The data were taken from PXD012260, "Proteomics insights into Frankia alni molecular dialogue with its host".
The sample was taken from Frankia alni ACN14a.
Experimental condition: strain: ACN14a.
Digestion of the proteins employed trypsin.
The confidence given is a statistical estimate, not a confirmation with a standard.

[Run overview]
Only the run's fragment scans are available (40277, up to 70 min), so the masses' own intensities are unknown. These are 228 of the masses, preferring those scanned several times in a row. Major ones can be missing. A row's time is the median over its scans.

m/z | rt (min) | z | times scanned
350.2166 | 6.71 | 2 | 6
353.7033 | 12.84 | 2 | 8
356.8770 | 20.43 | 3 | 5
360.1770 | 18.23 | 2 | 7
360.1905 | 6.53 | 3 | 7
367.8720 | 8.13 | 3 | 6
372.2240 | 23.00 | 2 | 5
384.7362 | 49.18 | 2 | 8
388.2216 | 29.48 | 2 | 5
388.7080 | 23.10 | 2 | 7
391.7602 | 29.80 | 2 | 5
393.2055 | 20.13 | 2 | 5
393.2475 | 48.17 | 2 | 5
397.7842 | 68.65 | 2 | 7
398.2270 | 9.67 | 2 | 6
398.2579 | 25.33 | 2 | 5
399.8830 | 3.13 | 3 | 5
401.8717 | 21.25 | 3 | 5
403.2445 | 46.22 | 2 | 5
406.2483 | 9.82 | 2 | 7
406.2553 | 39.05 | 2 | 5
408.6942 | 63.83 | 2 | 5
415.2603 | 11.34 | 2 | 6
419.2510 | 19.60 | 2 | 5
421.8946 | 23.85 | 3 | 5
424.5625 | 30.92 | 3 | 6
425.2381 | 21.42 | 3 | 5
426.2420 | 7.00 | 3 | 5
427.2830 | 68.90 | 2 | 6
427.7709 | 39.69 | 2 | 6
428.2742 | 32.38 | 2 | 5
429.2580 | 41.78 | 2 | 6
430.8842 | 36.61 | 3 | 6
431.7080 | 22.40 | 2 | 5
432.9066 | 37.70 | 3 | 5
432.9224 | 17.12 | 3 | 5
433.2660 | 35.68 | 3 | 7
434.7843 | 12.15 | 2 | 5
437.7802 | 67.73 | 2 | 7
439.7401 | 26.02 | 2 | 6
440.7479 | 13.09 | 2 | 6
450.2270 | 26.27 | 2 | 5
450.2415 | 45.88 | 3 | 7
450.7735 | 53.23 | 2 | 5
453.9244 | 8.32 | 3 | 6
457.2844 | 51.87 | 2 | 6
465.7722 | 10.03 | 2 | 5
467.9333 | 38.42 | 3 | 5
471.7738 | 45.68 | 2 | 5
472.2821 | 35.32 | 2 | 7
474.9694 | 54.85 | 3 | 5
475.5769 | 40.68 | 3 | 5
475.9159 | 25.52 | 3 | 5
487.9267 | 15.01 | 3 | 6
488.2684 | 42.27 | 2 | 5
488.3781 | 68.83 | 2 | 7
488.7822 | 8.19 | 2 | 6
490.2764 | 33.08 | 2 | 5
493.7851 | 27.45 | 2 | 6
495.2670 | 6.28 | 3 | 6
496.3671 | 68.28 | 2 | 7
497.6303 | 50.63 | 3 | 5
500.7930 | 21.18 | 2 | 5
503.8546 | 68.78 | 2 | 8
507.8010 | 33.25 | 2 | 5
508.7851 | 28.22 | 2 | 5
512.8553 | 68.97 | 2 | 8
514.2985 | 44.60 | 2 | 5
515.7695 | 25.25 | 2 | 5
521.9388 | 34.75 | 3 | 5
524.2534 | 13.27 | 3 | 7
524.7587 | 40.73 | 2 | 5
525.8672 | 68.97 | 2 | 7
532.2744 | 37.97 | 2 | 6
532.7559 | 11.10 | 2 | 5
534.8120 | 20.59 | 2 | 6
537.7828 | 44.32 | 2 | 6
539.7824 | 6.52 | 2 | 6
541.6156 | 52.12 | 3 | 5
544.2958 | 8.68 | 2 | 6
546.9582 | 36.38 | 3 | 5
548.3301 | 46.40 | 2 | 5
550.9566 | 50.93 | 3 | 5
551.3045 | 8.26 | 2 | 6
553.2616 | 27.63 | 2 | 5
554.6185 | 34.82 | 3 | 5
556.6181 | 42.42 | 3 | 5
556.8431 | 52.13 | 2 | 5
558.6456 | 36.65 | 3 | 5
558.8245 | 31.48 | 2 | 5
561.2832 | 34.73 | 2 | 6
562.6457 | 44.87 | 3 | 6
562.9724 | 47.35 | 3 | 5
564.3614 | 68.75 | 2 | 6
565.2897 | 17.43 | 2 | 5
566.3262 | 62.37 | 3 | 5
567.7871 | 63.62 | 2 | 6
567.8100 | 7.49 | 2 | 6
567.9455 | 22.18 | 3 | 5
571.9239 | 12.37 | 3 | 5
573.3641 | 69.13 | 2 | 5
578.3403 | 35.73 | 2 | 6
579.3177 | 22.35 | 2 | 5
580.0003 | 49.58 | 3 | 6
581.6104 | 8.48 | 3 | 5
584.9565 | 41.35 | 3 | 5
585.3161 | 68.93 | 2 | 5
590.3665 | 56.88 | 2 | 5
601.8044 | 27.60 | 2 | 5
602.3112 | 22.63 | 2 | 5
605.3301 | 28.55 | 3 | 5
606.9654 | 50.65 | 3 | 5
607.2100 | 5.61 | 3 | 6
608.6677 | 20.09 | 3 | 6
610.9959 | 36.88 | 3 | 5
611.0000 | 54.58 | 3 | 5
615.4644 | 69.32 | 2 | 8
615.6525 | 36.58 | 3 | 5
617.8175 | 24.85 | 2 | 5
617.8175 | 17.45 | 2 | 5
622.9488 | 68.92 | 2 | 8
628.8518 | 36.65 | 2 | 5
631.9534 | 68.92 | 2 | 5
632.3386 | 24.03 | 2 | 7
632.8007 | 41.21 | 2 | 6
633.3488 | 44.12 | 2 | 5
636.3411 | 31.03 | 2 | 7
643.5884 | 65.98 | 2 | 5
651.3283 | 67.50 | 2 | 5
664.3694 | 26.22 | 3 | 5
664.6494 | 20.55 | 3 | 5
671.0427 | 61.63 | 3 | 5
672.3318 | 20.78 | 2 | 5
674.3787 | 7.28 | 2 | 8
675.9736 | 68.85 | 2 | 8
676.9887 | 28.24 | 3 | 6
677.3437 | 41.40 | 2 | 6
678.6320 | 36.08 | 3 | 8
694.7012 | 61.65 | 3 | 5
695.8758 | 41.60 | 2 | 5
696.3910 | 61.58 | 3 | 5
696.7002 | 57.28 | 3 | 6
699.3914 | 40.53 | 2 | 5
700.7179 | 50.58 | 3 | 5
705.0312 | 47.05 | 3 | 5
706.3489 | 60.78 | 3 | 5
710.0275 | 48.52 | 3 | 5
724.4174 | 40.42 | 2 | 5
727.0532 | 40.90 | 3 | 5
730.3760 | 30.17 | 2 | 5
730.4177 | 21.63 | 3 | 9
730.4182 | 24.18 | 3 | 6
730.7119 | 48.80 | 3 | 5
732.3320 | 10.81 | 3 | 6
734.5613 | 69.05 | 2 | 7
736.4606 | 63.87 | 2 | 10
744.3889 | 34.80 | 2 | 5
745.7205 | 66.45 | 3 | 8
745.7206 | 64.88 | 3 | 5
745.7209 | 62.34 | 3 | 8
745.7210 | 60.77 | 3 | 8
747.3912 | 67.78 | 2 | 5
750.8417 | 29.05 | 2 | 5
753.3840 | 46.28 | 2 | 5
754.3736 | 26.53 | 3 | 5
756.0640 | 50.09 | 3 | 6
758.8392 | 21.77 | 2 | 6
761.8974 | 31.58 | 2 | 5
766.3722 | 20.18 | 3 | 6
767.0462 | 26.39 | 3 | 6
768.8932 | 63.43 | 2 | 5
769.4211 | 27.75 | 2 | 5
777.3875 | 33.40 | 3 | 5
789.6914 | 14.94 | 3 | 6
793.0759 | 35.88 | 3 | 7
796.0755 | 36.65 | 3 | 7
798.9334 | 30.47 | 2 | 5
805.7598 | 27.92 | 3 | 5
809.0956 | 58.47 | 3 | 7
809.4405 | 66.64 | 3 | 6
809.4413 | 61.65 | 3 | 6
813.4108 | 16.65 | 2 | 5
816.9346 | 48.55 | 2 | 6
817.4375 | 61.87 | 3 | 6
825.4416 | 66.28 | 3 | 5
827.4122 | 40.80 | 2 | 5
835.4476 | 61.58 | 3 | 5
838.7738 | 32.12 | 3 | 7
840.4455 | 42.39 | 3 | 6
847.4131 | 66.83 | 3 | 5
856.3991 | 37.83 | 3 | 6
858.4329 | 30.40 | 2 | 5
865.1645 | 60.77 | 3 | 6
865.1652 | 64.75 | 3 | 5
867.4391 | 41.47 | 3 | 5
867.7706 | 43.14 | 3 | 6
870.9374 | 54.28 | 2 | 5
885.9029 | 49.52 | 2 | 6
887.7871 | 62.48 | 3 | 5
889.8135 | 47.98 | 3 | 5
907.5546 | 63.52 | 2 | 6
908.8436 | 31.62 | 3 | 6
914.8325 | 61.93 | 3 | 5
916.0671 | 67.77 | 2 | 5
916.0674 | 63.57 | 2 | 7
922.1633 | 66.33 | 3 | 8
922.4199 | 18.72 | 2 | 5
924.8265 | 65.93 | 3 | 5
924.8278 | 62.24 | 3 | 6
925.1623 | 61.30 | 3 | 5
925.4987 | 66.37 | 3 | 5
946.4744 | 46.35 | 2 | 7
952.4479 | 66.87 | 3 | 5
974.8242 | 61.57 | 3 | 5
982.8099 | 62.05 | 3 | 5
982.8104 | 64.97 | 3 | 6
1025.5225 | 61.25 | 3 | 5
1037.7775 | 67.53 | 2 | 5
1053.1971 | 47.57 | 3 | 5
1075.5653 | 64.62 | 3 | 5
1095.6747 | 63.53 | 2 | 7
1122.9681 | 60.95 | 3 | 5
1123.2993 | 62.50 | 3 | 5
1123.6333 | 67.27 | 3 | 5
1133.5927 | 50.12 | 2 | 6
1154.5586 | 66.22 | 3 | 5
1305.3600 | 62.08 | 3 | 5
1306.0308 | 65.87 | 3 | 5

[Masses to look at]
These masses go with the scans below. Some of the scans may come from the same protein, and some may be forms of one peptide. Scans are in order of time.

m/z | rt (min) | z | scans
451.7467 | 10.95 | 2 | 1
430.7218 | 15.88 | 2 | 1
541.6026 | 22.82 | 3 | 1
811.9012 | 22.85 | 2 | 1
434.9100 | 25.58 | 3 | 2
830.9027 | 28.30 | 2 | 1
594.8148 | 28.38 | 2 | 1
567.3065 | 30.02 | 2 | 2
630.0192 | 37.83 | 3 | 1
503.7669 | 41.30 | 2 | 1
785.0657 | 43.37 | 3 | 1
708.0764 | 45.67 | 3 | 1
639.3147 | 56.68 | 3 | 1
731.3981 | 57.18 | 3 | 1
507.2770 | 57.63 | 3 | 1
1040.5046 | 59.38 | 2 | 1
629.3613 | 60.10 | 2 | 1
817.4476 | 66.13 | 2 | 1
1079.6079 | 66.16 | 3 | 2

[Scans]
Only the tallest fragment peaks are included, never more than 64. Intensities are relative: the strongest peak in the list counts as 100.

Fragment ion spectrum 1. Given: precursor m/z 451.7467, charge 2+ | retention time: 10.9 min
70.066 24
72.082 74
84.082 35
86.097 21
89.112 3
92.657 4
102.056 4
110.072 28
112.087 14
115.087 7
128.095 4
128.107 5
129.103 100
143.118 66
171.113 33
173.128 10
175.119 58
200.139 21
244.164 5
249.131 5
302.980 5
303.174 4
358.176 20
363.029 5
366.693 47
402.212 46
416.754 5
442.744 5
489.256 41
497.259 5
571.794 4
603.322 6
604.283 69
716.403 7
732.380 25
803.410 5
Peak labels: y1+ +R at 175.119 | y2+ +Q at 303.174 | y3+ +W at 489.256 | y4+ +D at 604.283 | y5+ +K at 732.380 | y5++ at 366.693 | y6+ +A at 803.410 | y6++ at 402.212 | b2+ +VA at 171.113 | y5-NH3++ at 358.176 | a2+ at 143.118 | prec-H2O++ at 442.744 | AK internal at 200.139 | imm(V) at 72.082 | imm(K-NH3) at 84.082 | imm(R-NH3) at 112.087
Leading candidate: VAKDWQR [very high, 99%]

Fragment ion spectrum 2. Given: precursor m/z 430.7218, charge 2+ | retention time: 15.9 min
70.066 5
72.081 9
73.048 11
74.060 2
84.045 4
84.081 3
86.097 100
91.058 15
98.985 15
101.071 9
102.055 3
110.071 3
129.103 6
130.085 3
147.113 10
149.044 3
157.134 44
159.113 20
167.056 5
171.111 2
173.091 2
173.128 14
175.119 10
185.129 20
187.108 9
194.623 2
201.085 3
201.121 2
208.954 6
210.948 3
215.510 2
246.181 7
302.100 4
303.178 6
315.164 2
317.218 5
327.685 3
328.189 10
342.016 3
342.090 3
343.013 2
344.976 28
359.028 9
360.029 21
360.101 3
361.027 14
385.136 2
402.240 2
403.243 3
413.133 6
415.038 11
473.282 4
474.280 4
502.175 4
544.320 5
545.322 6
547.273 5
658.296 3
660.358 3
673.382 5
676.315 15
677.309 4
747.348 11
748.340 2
Peak labels: y1+ +K at 147.113 | y2+ +V at 246.181 | y3+ +A at 317.218 | y5+ +DD at 547.273 | y6+ +E at 676.315 | y7+ +A at 747.348 | b2+ +LA at 185.129 | y1-H2O+ at 129.103 | y1-NH3+ at 130.085 | a2+ at 157.134 | AV internal at 171.111 | AE-CO internal at 173.091 | AE internal at 201.085 | DDA internal at 302.100 | EDD internal at 360.101 | imm(V) at 72.081 | imm(E-H2O) at 84.045 | imm(K-NH3) at 84.081 | imm(L/I) at 86.097 | imm(E) at 102.055
Leading candidate: LAEDDAVK [very high, 99%]
Likely interfering peptide: SVQAAVAGR, charge 2, m/z 429.74; its peaks: y1+ at 175.119 | b2+ at 187.108 | y3+ at 303.178 | b3+ at 315.164 | y5+ at 473.282 | y6+ at 544.320

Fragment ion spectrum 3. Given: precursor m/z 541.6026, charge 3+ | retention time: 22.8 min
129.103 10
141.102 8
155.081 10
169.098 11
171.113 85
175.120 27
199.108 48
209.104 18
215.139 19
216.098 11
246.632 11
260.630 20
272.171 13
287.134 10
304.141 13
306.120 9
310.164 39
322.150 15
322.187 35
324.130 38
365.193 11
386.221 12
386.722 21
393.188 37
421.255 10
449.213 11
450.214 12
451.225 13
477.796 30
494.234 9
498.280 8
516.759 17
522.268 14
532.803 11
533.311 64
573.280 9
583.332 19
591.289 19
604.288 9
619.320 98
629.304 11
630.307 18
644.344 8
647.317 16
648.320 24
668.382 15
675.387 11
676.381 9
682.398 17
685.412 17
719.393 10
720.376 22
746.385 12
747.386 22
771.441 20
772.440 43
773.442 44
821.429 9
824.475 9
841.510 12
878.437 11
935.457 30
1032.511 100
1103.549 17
Peak labels: y1+ +R at 175.120 | y2+ +F at 322.187 | y3+ +E at 451.225 | y4+ +A at 522.268 | y5+ +P at 619.320 | y5++ at 310.164 | y8+ +GTT at 878.437 | y9+ +G at 935.457 | y10+ +P at 1032.511 | y10++ at 516.759 | y11+ +A at 1103.549 | b2+ +PT at 199.108 | b5++ +PSH at 260.630 | b6+ +A at 591.289 | b6-H2O+ at 573.280 | a2+ at 171.113 | AP-CO internal at 141.102 | PG internal at 155.081 | AP internal at 169.098 | HA internal at 209.104 | GGT internal at 216.098 | PSH-H2O internal at 304.141 | PSH internal at 322.150 | PSHA internal at 393.188
Leading candidate: PTPSHAPGGTTPAEFR [very high, 99%]

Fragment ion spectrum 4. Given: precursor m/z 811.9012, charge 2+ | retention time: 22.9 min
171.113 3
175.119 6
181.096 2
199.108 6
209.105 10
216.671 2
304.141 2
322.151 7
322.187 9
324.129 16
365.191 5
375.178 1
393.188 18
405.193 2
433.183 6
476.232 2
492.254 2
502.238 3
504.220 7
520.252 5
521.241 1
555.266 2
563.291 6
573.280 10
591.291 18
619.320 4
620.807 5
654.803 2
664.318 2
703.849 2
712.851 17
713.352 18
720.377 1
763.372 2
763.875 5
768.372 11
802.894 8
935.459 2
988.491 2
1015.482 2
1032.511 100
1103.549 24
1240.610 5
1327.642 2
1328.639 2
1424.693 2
The same neutral mass as scan 3, in a different charge state and at about the same time. The peaks in common include that scan's b2+, b6+, y1+, y2+, y5+, y9+, y10+ and y11+.
Peak labels: y1+ +R at 175.119 | y2+ +F at 322.187 | y5+ +PAE at 619.320 | y9+ at 935.459 | y10+ +P at 1032.511 | y11+ +A at 1103.549 | y12+ +H at 1240.610 | y12++ at 620.807 | y13+ +S at 1327.642 | y13++ at 664.318 | y14+ +P at 1424.693 | y14++ at 712.851 | y15++ +T at 763.372 | b2+ +PT at 199.108 | b5+ +PSH at 520.252 | b6+ +A at 591.291 | y10-NH3+ at 1015.482 | y14-H2O++ at 703.849 | b2-H2O+ at 181.096 | b5-H2O+ at 502.238 | b6-H2O+ at 573.280 | a2+ at 171.113 | a5+ at 492.254 | a6+ at 563.291 | prec-H2O++ at 802.894 | HA internal at 209.105 | PSH-H2O internal at 304.141 | PSH internal at 322.151 | PSHA internal at 393.188 | y14++ 13C at 713.352 | y13+ 13C at 1328.639
Leading candidate: PTPSHAPGGTTPAEFR [very high, 99%]

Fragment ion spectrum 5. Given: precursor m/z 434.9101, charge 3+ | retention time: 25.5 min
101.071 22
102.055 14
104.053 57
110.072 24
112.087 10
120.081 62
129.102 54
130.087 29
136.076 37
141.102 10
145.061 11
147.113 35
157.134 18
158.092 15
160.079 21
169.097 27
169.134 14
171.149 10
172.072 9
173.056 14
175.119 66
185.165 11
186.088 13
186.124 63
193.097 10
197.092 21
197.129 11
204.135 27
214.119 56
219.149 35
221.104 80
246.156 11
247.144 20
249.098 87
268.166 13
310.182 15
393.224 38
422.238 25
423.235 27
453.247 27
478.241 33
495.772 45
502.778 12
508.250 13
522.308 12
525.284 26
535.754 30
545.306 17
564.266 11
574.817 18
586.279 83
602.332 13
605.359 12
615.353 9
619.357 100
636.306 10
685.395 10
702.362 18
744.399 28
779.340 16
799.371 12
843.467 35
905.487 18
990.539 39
Peak labels: y1+ +K at 147.113 | y5+ at 615.353 | y6+ +E at 744.399 | y7+ +V at 843.467 | y7++ at 422.238 | y8+ +F at 990.539 | y8++ at 495.772 | y9++ +V at 545.306 | y10++ +N at 602.332 | b2+ +VN at 214.119 | y1-H2O+ at 129.102 | y1-NH3+ at 130.087 | b2-NH3+ at 197.092 | a2+ at 186.124 | imm(Q) at 101.071 | imm(E) at 102.055 | imm(R-NH3) at 112.087 | imm(F) at 120.081
Leading candidate: VNVFVERPSQK [very high, 99%]
Likely interfering peptide: MTDRYGADFAR, charge 3, m/z 434.87; its peaks: y1+ at 175.119 | y2+ at 246.156 | y3+ at 393.224 | y4+ at 508.250 | y6+ at 636.306 | y7+ at 799.371

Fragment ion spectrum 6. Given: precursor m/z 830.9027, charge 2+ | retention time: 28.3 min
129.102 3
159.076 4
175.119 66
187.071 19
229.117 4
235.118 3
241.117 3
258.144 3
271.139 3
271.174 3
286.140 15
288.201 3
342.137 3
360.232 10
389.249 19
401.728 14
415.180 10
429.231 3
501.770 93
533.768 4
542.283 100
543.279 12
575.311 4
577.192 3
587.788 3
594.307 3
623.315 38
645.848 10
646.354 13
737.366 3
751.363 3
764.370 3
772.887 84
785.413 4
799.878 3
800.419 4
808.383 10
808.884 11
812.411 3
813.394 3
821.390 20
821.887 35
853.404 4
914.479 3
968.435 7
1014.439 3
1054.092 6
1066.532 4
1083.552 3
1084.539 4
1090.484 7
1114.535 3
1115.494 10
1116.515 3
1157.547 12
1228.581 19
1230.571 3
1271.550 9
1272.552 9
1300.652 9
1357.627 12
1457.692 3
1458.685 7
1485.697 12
Peak labels: no ion series assigned
Leading candidate: no confident match

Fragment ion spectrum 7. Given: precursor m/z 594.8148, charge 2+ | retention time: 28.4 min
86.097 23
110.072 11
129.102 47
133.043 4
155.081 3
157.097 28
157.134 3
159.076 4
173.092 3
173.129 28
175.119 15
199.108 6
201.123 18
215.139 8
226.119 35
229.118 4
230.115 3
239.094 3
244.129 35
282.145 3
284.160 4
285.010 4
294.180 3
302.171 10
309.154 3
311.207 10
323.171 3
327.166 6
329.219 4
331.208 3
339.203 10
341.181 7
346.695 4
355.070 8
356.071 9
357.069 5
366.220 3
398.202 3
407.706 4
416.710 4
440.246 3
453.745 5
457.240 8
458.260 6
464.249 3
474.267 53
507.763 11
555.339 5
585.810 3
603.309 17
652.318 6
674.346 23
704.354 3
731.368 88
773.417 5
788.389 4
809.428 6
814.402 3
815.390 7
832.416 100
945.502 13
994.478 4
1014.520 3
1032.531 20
Peak labels: y1+ +R at 175.119 | y4+ +PTT at 474.267 | y5+ +E at 603.309 | y6+ +A at 674.346 | y7+ +G at 731.368 | y8+ +T at 832.416 | y8++ at 416.710 | y9+ +L at 945.502 | y10+ +S at 1032.531 | b2+ +GV at 157.097 | b3+ +S at 244.129 | b5+ +LT at 458.260 | y4-NH3+ at 457.240 | y8-H2O+ at 814.402 | y8-NH3+ at 815.390 | y8-H2O++ at 407.706 | y9-H2O++ at 464.249 | y10-H2O++ at 507.763 | b3-H2O+ at 226.119 | b4-H2O+ at 339.203 | b5-H2O+ at 440.246 | a2+ at 129.102 | prec-H2O++ at 585.810 | TG internal at 159.076 | SL-CO internal at 173.129 | PT internal at 199.108 | SL internal at 201.123 | LT internal at 215.139 | TGA internal at 230.115 | SLT-H2O internal at 284.160 | SLT internal at 302.171 | imm(L/I) at 86.097
Leading candidate: GVSLTGAEPTTR [very high, 99%]

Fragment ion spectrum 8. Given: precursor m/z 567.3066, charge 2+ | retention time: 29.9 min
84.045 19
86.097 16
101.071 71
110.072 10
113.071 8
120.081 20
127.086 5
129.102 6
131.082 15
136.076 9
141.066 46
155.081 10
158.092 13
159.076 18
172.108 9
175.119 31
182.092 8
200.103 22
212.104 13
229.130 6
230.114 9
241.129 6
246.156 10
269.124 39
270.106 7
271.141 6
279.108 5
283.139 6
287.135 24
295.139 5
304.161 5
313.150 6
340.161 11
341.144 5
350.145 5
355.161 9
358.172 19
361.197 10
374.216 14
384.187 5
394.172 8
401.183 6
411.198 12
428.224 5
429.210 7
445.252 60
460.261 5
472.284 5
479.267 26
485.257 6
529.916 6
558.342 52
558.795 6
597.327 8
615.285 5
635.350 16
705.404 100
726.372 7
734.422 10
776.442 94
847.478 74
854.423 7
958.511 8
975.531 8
Peak labels: y1+ +R at 175.119 | y2+ +A at 246.156 | y3+ +Q at 374.216 | y4+ +A at 445.252 | y6+ +FI at 705.404 | y7+ +A at 776.442 | y8+ +A at 847.478 | y9+ +Q at 975.531 | b2+ +GT at 159.076 | b3+ +Q at 287.135 | b4+ +A at 358.172 | b5+ +A at 429.210 | y1-NH3+ at 158.092 | y2-NH3+ at 229.130 | y4-NH3+ at 428.224 | y9-NH3+ at 958.511 | b2-H2O+ at 141.066 | b3-H2O+ at 269.124 | b3-NH3+ at 270.106 | b4-H2O+ at 340.161 | b4-NH3+ at 341.144 | b5-H2O+ at 411.198 | a2+ at 131.082 | prec-NH3++ at 558.795 | QA-CO internal at 172.108 | QA internal at 200.103 | TQ-H2O internal at 212.104 | TQ internal at 230.114 | QAA internal at 271.141 | imm(Q-NH3) at 84.045 | imm(L/I) at 86.097 | imm(Q) at 101.071 | imm(F) at 120.081
Leading candidate: GTQAAFIAQAR [very high, 99%]

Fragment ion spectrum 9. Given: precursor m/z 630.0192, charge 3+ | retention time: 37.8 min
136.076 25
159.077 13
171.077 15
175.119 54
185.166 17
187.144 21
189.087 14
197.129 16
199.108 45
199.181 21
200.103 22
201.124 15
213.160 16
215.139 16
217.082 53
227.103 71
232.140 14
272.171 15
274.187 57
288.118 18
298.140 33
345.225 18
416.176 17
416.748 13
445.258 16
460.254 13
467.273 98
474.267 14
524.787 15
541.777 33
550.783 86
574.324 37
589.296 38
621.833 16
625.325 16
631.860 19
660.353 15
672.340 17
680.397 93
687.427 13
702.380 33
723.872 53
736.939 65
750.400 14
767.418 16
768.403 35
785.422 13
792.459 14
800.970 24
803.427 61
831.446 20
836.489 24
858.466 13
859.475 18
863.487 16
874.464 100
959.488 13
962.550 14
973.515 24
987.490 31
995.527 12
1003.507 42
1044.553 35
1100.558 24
Peak labels: y1+ +R at 175.119 | y2+ +P at 272.171 | y7++ at 416.748 | y8++ +T at 467.273 | y9++ +D at 524.787 | y10++ +V at 574.324 | y12++ +VL at 680.397 | y13++ +L at 736.939 | y14++ +Q at 800.970 | y15++ +A at 836.489 | b2+ +TD at 217.082 | b3+ +A at 288.118 | b4+ +Q at 416.176 | y14-NH3++ at 792.459 | a2+ at 189.087
Leading candidate: TDAQLVLVDTPGLHRPR [very high, 99%]
Likely interfering peptide: GTPEATLEDVAR, charge 2, m/z 629.82; its peaks: b2+ at 159.077 | y3+ at 345.225 | y4+ at 460.254 | y5+ at 589.296 | y6+ at 702.380 | y7+ at 803.427 | y8+ at 874.464 | y9+ at 1003.507 | y10+ at 1100.558

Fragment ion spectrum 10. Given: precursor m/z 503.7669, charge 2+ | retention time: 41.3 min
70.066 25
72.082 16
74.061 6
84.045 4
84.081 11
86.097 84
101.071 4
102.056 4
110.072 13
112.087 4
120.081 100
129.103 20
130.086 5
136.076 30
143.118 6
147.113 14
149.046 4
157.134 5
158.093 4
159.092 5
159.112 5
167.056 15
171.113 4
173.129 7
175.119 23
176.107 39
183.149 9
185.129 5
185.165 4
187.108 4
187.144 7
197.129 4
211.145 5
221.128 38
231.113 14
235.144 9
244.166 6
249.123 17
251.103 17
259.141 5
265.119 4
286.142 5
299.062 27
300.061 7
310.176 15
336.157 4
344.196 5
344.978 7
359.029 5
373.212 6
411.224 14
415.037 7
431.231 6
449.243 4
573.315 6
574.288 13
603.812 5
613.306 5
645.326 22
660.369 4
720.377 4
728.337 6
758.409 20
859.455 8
Peak labels: y1+ +K at 147.113 | y2+ +Y at 310.176 | y3+ +T at 411.224 | y4+ +Y at 574.288 | y5+ +A at 645.326 | y6+ +I at 758.409 | y7+ +T at 859.455 | b2+ +FT at 249.123 | y1-H2O+ at 129.103 | y1-NH3+ at 130.086 | b2-H2O+ at 231.113 | b3-H2O+ at 344.196 | a2+ at 221.128 | IA-CO internal at 157.134 | IA internal at 185.129 | YT internal at 265.119 | AYT internal at 336.157 | TIAY internal at 449.243 | imm(T) at 74.061 | imm(K-NH3) at 84.081 | imm(L/I) at 86.097 | imm(F) at 120.081 | imm(Y) at 136.076
Leading candidate: FTIAYTYK [very high, 99%]

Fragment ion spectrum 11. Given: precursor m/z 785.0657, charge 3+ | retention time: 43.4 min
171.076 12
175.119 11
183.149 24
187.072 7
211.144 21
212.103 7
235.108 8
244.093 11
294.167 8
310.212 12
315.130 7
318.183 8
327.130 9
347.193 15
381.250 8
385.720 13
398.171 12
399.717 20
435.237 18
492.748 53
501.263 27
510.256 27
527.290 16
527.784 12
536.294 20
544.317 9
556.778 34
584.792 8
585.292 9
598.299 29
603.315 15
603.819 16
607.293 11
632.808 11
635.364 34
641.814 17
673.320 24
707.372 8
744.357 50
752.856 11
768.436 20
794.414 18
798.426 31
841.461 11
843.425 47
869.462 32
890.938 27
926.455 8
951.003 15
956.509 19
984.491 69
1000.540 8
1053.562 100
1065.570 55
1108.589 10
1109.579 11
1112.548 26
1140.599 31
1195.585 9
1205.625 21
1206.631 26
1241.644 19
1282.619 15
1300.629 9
Peak labels: y3+ +AEK at 347.193 | y4+ +Y at 510.256 | y5+ +Y at 673.320 | y6+ +A at 744.357 | y7+ +V at 843.425 | y8+ +L at 956.509 | y9+ +P at 1053.562 | y10+ +S at 1140.599 | y11+ +T at 1241.644 | b2+ +HR at 294.167 | b4+ +LE at 536.294 | b5+ +V at 635.364 | b5++ at 318.183 | b6+ +Y at 798.426 | b6++ at 399.717 | b7+ +A at 869.462 | b7++ at 435.237 | b8+ +D at 984.491 | b8++ at 492.748 | b9+ +Q at 1112.548 | b9++ at 556.778 | b11+ +TS at 1300.629 | b10-H2O+ at 1195.585 | b10-H2O++ at 598.299 | b11-H2O+ at 1282.619 | b11-H2O++ at 641.814 | PL-CO internal at 183.149 | AD internal at 187.072 | PL internal at 211.144 | YA internal at 235.108 | DQ internal at 244.093 | PLV internal at 310.212 | ADQ internal at 315.130 | PLVA internal at 381.250 | AYY internal at 398.171 | PLVAY internal at 544.317 | PLVAYY internal at 707.372
Leading candidate: HRLEVYADQTSPLVAYYAEK [very high, 99%]

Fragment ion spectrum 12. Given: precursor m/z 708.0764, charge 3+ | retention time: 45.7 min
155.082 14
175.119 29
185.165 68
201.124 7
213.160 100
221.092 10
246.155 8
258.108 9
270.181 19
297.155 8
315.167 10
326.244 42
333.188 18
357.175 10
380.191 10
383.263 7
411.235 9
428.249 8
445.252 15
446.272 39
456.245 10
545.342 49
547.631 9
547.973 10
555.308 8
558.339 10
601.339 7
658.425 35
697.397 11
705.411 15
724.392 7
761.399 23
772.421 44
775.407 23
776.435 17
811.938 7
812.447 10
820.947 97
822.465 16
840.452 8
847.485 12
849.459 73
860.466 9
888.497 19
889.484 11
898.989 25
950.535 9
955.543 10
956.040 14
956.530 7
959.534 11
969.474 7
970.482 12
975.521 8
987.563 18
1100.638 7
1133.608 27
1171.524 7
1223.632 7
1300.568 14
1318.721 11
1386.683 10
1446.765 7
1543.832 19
Against scan 8, this peptide measures about 988.61 Da heavier. Recurring here: that scan's y1+, y2+, y4+, y6+, y7+ and y8+.
Peak labels: y1+ +R at 175.119 | y2+ +A at 246.155 | y4+ +AQ at 445.252 | y5+ +I at 558.339 | y6+ +F at 705.411 | y7+ +A at 776.435 | y8+ +A at 847.485 | y11+ +GTQ at 1133.608 | y13+ +GK at 1318.721 | y15+ +GA at 1446.765 | y16+ +P at 1543.832 | y16++ at 772.421 | y17++ +P at 820.947 | y18++ +G at 849.459 | y19++ +V at 898.989 | y20++ +L at 955.543 | b2+ +LV at 213.160 | b3+ +L at 326.244 | y17-H2O++ at 811.938 | y18-H2O++ at 840.452 | b7-H2O+ at 658.425 | a2+ at 185.165 | GP internal at 155.082 | LVG internal at 270.181 | PPGAG internal at 380.191 | PGAGK internal at 411.235 | y17-H2O++ 13C at 812.447 | y20++ 13C at 956.040
Leading candidate: LVLVGPPGAGKGTQAAFIAQAR [very high, 99%]
Likely interfering peptide: YGGTEVKYSGEEYLVLSAR, charge 3, m/z 707.69; its peaks: b2+ at 221.092 | y3+ at 333.188 | y4+ at 446.272 | y5+ at 545.342 | y8+ at 950.535 | b11+ at 1171.524 | y11+ at 1223.632 | b12+ at 1300.568 | y12+ at 1386.683

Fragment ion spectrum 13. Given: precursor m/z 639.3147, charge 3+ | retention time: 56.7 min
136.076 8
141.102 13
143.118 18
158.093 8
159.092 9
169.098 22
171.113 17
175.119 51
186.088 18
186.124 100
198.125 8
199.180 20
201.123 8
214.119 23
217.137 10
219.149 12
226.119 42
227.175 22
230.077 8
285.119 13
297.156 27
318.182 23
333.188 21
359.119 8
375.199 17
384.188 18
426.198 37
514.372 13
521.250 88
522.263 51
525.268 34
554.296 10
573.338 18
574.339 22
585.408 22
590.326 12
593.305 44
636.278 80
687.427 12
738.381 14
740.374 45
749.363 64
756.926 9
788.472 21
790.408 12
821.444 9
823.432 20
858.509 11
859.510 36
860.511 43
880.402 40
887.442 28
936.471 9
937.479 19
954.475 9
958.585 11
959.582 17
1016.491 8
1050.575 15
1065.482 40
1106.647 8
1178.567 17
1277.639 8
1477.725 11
Peak labels: y1+ +R at 175.119 | y3+ +GT at 333.188 | y5+ +GM at 521.250 | y6+ +D at 636.278 | y7+ +L at 749.363 | y8+ +M at 880.402 | y10+ +GQ at 1065.482 | y11+ +L at 1178.567 | y12+ +V at 1277.639 | y14+ +AE at 1477.725 | b2+ +NV at 214.119 | b7+ at 738.381 | y1-NH3+ at 158.093 | a2+ at 186.124 | PQA internal at 297.156 | PQAE internal at 426.198 | PQAEV internal at 525.268
Leading candidate: NVPQAEVLGQMLDGMGTR [very high, 99%]

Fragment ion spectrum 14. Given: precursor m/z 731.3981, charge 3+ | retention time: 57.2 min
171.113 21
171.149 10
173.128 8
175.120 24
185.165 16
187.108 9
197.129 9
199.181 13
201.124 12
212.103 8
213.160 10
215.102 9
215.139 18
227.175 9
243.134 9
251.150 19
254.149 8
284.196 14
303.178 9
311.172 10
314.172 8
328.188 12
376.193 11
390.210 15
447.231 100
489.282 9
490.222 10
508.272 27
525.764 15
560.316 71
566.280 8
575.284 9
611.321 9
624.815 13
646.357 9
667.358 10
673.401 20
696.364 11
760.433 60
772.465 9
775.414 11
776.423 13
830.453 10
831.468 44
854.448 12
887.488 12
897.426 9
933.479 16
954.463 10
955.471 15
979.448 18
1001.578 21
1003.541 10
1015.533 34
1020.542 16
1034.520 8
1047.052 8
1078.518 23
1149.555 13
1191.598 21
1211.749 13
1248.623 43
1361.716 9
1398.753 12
Peak labels: y3+ +GRA at 303.178 | y4+ +S at 390.210 | y5+ +G at 447.231 | y6+ +L at 560.316 | y7+ +L at 673.401 | y8+ +S at 760.433 | y9+ +A at 831.468 | y11+ +GL at 1001.578 | y19++ at 1003.541 | y20++ +S at 1047.052 | b2+ +VS at 187.108 | b8+ at 979.448 | b9+ +V at 1078.518 | b10+ +L at 1191.598 | b11+ +G at 1248.623 | b11++ at 624.815 | b12+ +L at 1361.716 | LG internal at 171.113 | SL-CO internal at 173.128 | VL-CO internal at 185.165 | LL-CO internal at 199.181 | SL internal at 201.124 | VL internal at 213.160 | DV internal at 215.102 | LL internal at 227.175 | LGL internal at 284.196 | DVL internal at 328.188
Leading candidate: VSEQTYRDVLGLASLLGSGRA [high, 90%]

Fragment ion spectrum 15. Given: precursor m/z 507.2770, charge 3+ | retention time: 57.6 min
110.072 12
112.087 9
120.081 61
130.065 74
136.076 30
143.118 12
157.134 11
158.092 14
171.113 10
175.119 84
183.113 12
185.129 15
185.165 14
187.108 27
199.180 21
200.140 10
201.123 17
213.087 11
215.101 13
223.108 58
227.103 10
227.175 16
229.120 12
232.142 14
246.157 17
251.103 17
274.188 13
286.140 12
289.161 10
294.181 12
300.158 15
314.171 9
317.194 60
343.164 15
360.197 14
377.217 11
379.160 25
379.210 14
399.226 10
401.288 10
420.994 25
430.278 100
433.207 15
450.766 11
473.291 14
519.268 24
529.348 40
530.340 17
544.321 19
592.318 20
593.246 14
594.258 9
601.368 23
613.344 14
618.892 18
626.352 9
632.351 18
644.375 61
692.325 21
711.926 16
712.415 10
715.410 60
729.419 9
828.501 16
Peak labels: y1+ +R at 175.119 | y2+ +A at 246.157 | y3+ +A at 317.194 | y4+ +L at 430.278 | y5+ +V at 529.348 | y6+ +D at 644.375 | y7+ +A at 715.410 | y8+ +L at 828.501 | b2+ +SY at 251.103 | b3+ +Q at 379.160 | b6+ +VDV at 692.325 | y1-NH3+ at 158.092 | a2+ at 223.108 | LA-CO internal at 157.134 | LA internal at 185.129 | VD-CO internal at 187.108 | VD internal at 215.101 | ADV internal at 286.140 | LAD internal at 300.158 | VDV internal at 314.171 | QVD internal at 343.164 | DVLA internal at 399.226 | imm(R-NH3) at 112.087 | imm(Y) at 136.076
Leading candidate: SYQVDVLADVLAAR [very high, 99%]

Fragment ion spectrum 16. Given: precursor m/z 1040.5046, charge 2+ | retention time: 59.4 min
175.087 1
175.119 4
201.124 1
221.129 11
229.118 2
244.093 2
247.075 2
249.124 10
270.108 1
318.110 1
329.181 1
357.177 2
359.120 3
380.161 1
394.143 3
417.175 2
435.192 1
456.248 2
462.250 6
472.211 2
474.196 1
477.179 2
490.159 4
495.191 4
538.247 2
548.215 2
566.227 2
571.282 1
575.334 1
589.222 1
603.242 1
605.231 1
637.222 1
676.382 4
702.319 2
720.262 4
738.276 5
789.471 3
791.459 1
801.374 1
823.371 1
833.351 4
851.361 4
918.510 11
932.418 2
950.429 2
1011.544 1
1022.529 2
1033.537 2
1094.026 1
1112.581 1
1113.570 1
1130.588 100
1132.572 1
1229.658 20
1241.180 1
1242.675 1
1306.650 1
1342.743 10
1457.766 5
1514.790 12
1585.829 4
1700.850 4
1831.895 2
Peak labels: y1+ +R at 175.119 | y4+ +GMV at 462.250 | y5+ +I at 575.334 | y6+ +T at 676.382 | y7+ +I at 789.471 | y8+ +E at 918.510 | y9+ +D at 1033.537 | y10+ +P at 1130.588 | y11+ +V at 1229.658 | y12+ +L at 1342.743 | y13+ +D at 1457.766 | y14+ +G at 1514.790 | y15+ +A at 1585.829 | y16+ +D at 1700.850 | y17+ +M at 1831.895 | b2+ +TF at 249.124 | b3+ +M at 380.161 | b4+ +D at 495.191 | b5+ +A at 566.227 | b7+ +GD at 738.276 | b8+ +L at 851.361 | b9+ +V at 950.429 | y10-H2O+ at 1112.581 | y10-NH3+ at 1113.570 | b4-H2O+ at 477.179 | b5-H2O+ at 548.215 | b7-H2O+ at 720.262 | b8-H2O+ at 833.351 | b9-H2O+ at 932.418 | a2+ at 221.129 | a8+ at 823.371 | DL-CO internal at 201.124 | DL internal at 229.118 | DAG internal at 244.093 | MD internal at 247.075 | MDA internal at 318.110 | AGDL internal at 357.177 | DAGD internal at 359.120 | FMD internal at 394.143
Leading candidate: TFMDAGDLVPDEITIGMVR [very high, 99%]

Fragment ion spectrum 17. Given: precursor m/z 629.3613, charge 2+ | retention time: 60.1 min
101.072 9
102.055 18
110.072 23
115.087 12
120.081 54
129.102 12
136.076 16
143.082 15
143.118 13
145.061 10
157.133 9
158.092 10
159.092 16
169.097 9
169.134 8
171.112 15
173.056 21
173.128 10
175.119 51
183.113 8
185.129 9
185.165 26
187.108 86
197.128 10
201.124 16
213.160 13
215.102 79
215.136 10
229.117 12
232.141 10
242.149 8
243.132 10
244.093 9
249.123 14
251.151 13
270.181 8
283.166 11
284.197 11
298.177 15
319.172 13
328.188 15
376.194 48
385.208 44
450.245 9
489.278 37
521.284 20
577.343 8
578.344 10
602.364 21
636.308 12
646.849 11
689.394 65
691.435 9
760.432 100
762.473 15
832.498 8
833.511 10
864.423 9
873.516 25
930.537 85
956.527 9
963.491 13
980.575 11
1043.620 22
Peak labels: y1+ +R at 175.119 | y2+ +G at 232.141 | y3+ +S at 319.172 | y4+ +G at 376.194 | y5+ +L at 489.278 | y6+ +L at 602.364 | y7+ +S at 689.394 | y8+ +A at 760.432 | y9+ +L at 873.516 | y10+ +G at 930.537 | y11+ +L at 1043.620 | b2+ +DV at 215.102 | b3+ +L at 328.188 | b4+ +G at 385.208 | y1-NH3+ at 158.092 | a2+ at 187.108 | LG-CO internal at 143.118 | GS internal at 145.061 | LA-CO internal at 157.133 | LG internal at 171.112 | SL-CO internal at 173.128 | SL-H2O internal at 183.113 | LA internal at 185.129 | VL-CO internal at 185.165 | SL internal at 201.124 | VL internal at 213.160 | GLA internal at 242.149 | VLG internal at 270.181 | LGL internal at 284.197
Leading candidate: DVLGLASLLGSGR [very high, 99%]
Likely interfering peptide: DGAEWIHLVDLDAAFGR, charge 3, m/z 628.98; its peaks: b2+ at 173.056 | b3+ at 244.093 | y4+ at 450.245 | y5+ at 521.284 | y6+ at 636.308 | y8+ at 864.423 | y9+ at 963.491

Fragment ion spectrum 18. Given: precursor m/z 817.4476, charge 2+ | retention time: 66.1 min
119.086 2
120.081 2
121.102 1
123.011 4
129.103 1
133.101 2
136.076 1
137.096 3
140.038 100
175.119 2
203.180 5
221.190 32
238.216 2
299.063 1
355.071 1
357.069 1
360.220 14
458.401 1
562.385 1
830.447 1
Peak labels: no ion series assigned
Leading candidate: unidentified

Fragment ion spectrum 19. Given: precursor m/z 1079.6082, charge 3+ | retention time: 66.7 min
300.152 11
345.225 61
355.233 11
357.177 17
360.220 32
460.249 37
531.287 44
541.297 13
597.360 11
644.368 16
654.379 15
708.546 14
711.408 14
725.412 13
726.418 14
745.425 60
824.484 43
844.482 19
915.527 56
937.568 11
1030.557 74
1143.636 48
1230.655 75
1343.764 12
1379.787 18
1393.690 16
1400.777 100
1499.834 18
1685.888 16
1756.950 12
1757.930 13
Peak labels: no ion series assigned
Leading candidate: no peptide assigned
Seems to contain ions of: ALLQDIAVLTGGQVVAGEVGLSLDAVTLADLGR, charge 3, m/z 1078.94; its peaks: y3+ at 345.225 | y4+ at 460.249 | y5+ at 531.287 | b5+ at 541.297 | y6+ at 644.368 | b6+ at 654.379 | y7+ at 745.425 | b8+ at 824.484 | y9+ at 915.527 | b9+ at 937.568 | y10+ at 1030.557 | y11+ at 1143.636 | b14+ at 1379.787 | y14+ at 1400.777 | y15+ at 1499.834 | y18+ at 1756.950

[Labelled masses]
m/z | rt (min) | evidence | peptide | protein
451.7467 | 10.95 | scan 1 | VAKDWQR | era
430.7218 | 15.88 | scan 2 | LAEDDAVK | adk
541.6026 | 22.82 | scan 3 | PTPSHAPGGTTPAEFR | era
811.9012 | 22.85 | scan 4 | PTPSHAPGGTTPAEFR | era
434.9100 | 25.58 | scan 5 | VNVFVERPSQK | era
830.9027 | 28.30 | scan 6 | unknown | -
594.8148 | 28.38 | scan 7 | GVSLTGAEPTTR | Low molecular weight antigen MTB12-like C-terminal domain-containing protein (Q0RR36)
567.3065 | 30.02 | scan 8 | GTQAAFIAQAR | adk
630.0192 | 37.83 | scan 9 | TDAQLVLVDTPGLHRPR | era
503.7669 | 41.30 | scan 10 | FTIAYTYK | Low molecular weight antigen MTB12-like C-terminal domain-containing protein (Q0RR36)
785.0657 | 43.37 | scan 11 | HRLEVYADQTSPLVAYYAEK | adk
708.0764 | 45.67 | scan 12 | LVLVGPPGAGKGTQAAFIAQAR | adk
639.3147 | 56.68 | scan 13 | NVPQAEVLGQMLDGMGTR | adk
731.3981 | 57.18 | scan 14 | VSEQTYRDVLGLASLLGSGRA | Low molecular weight antigen MTB12-like C-terminal domain-containing protein (Q0RR36)
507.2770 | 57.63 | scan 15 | SYQVDVLADVLAAR | era
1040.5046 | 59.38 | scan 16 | TFMDAGDLVPDEITIGMVR | adk
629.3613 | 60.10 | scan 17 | DVLGLASLLGSGR | Low molecular weight antigen MTB12-like C-terminal domain-containing protein (Q0RR36)
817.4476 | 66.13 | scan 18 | unknown | -
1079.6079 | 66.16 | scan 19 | unknown | -

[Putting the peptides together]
- Scans 1, 3, 4, 5, 9 and 15: 5 peptides of GTPase Era (era, Q0RP71). These scans cover residues 2-17, 64-80, 171-184, 250-260 and 298-304 of its 314 residues.
- Scans 2, 8, 11, 12, 13 and 16: 6 peptides of Adenylate kinase (adk, Q0RRQ0). These scans cover residues 3-24, 51-69, 72-79, 89-106 and 170-189 of its 217 residues.
- Scans 7, 10, 14 and 17: 4 peptides of Low molecular weight antigen MTB12-like C-terminal domain-containing protein (FRAAL1327, Q0RR36). These scans cover residues 103-114, 305-312 and 333-353 of its 353 residues.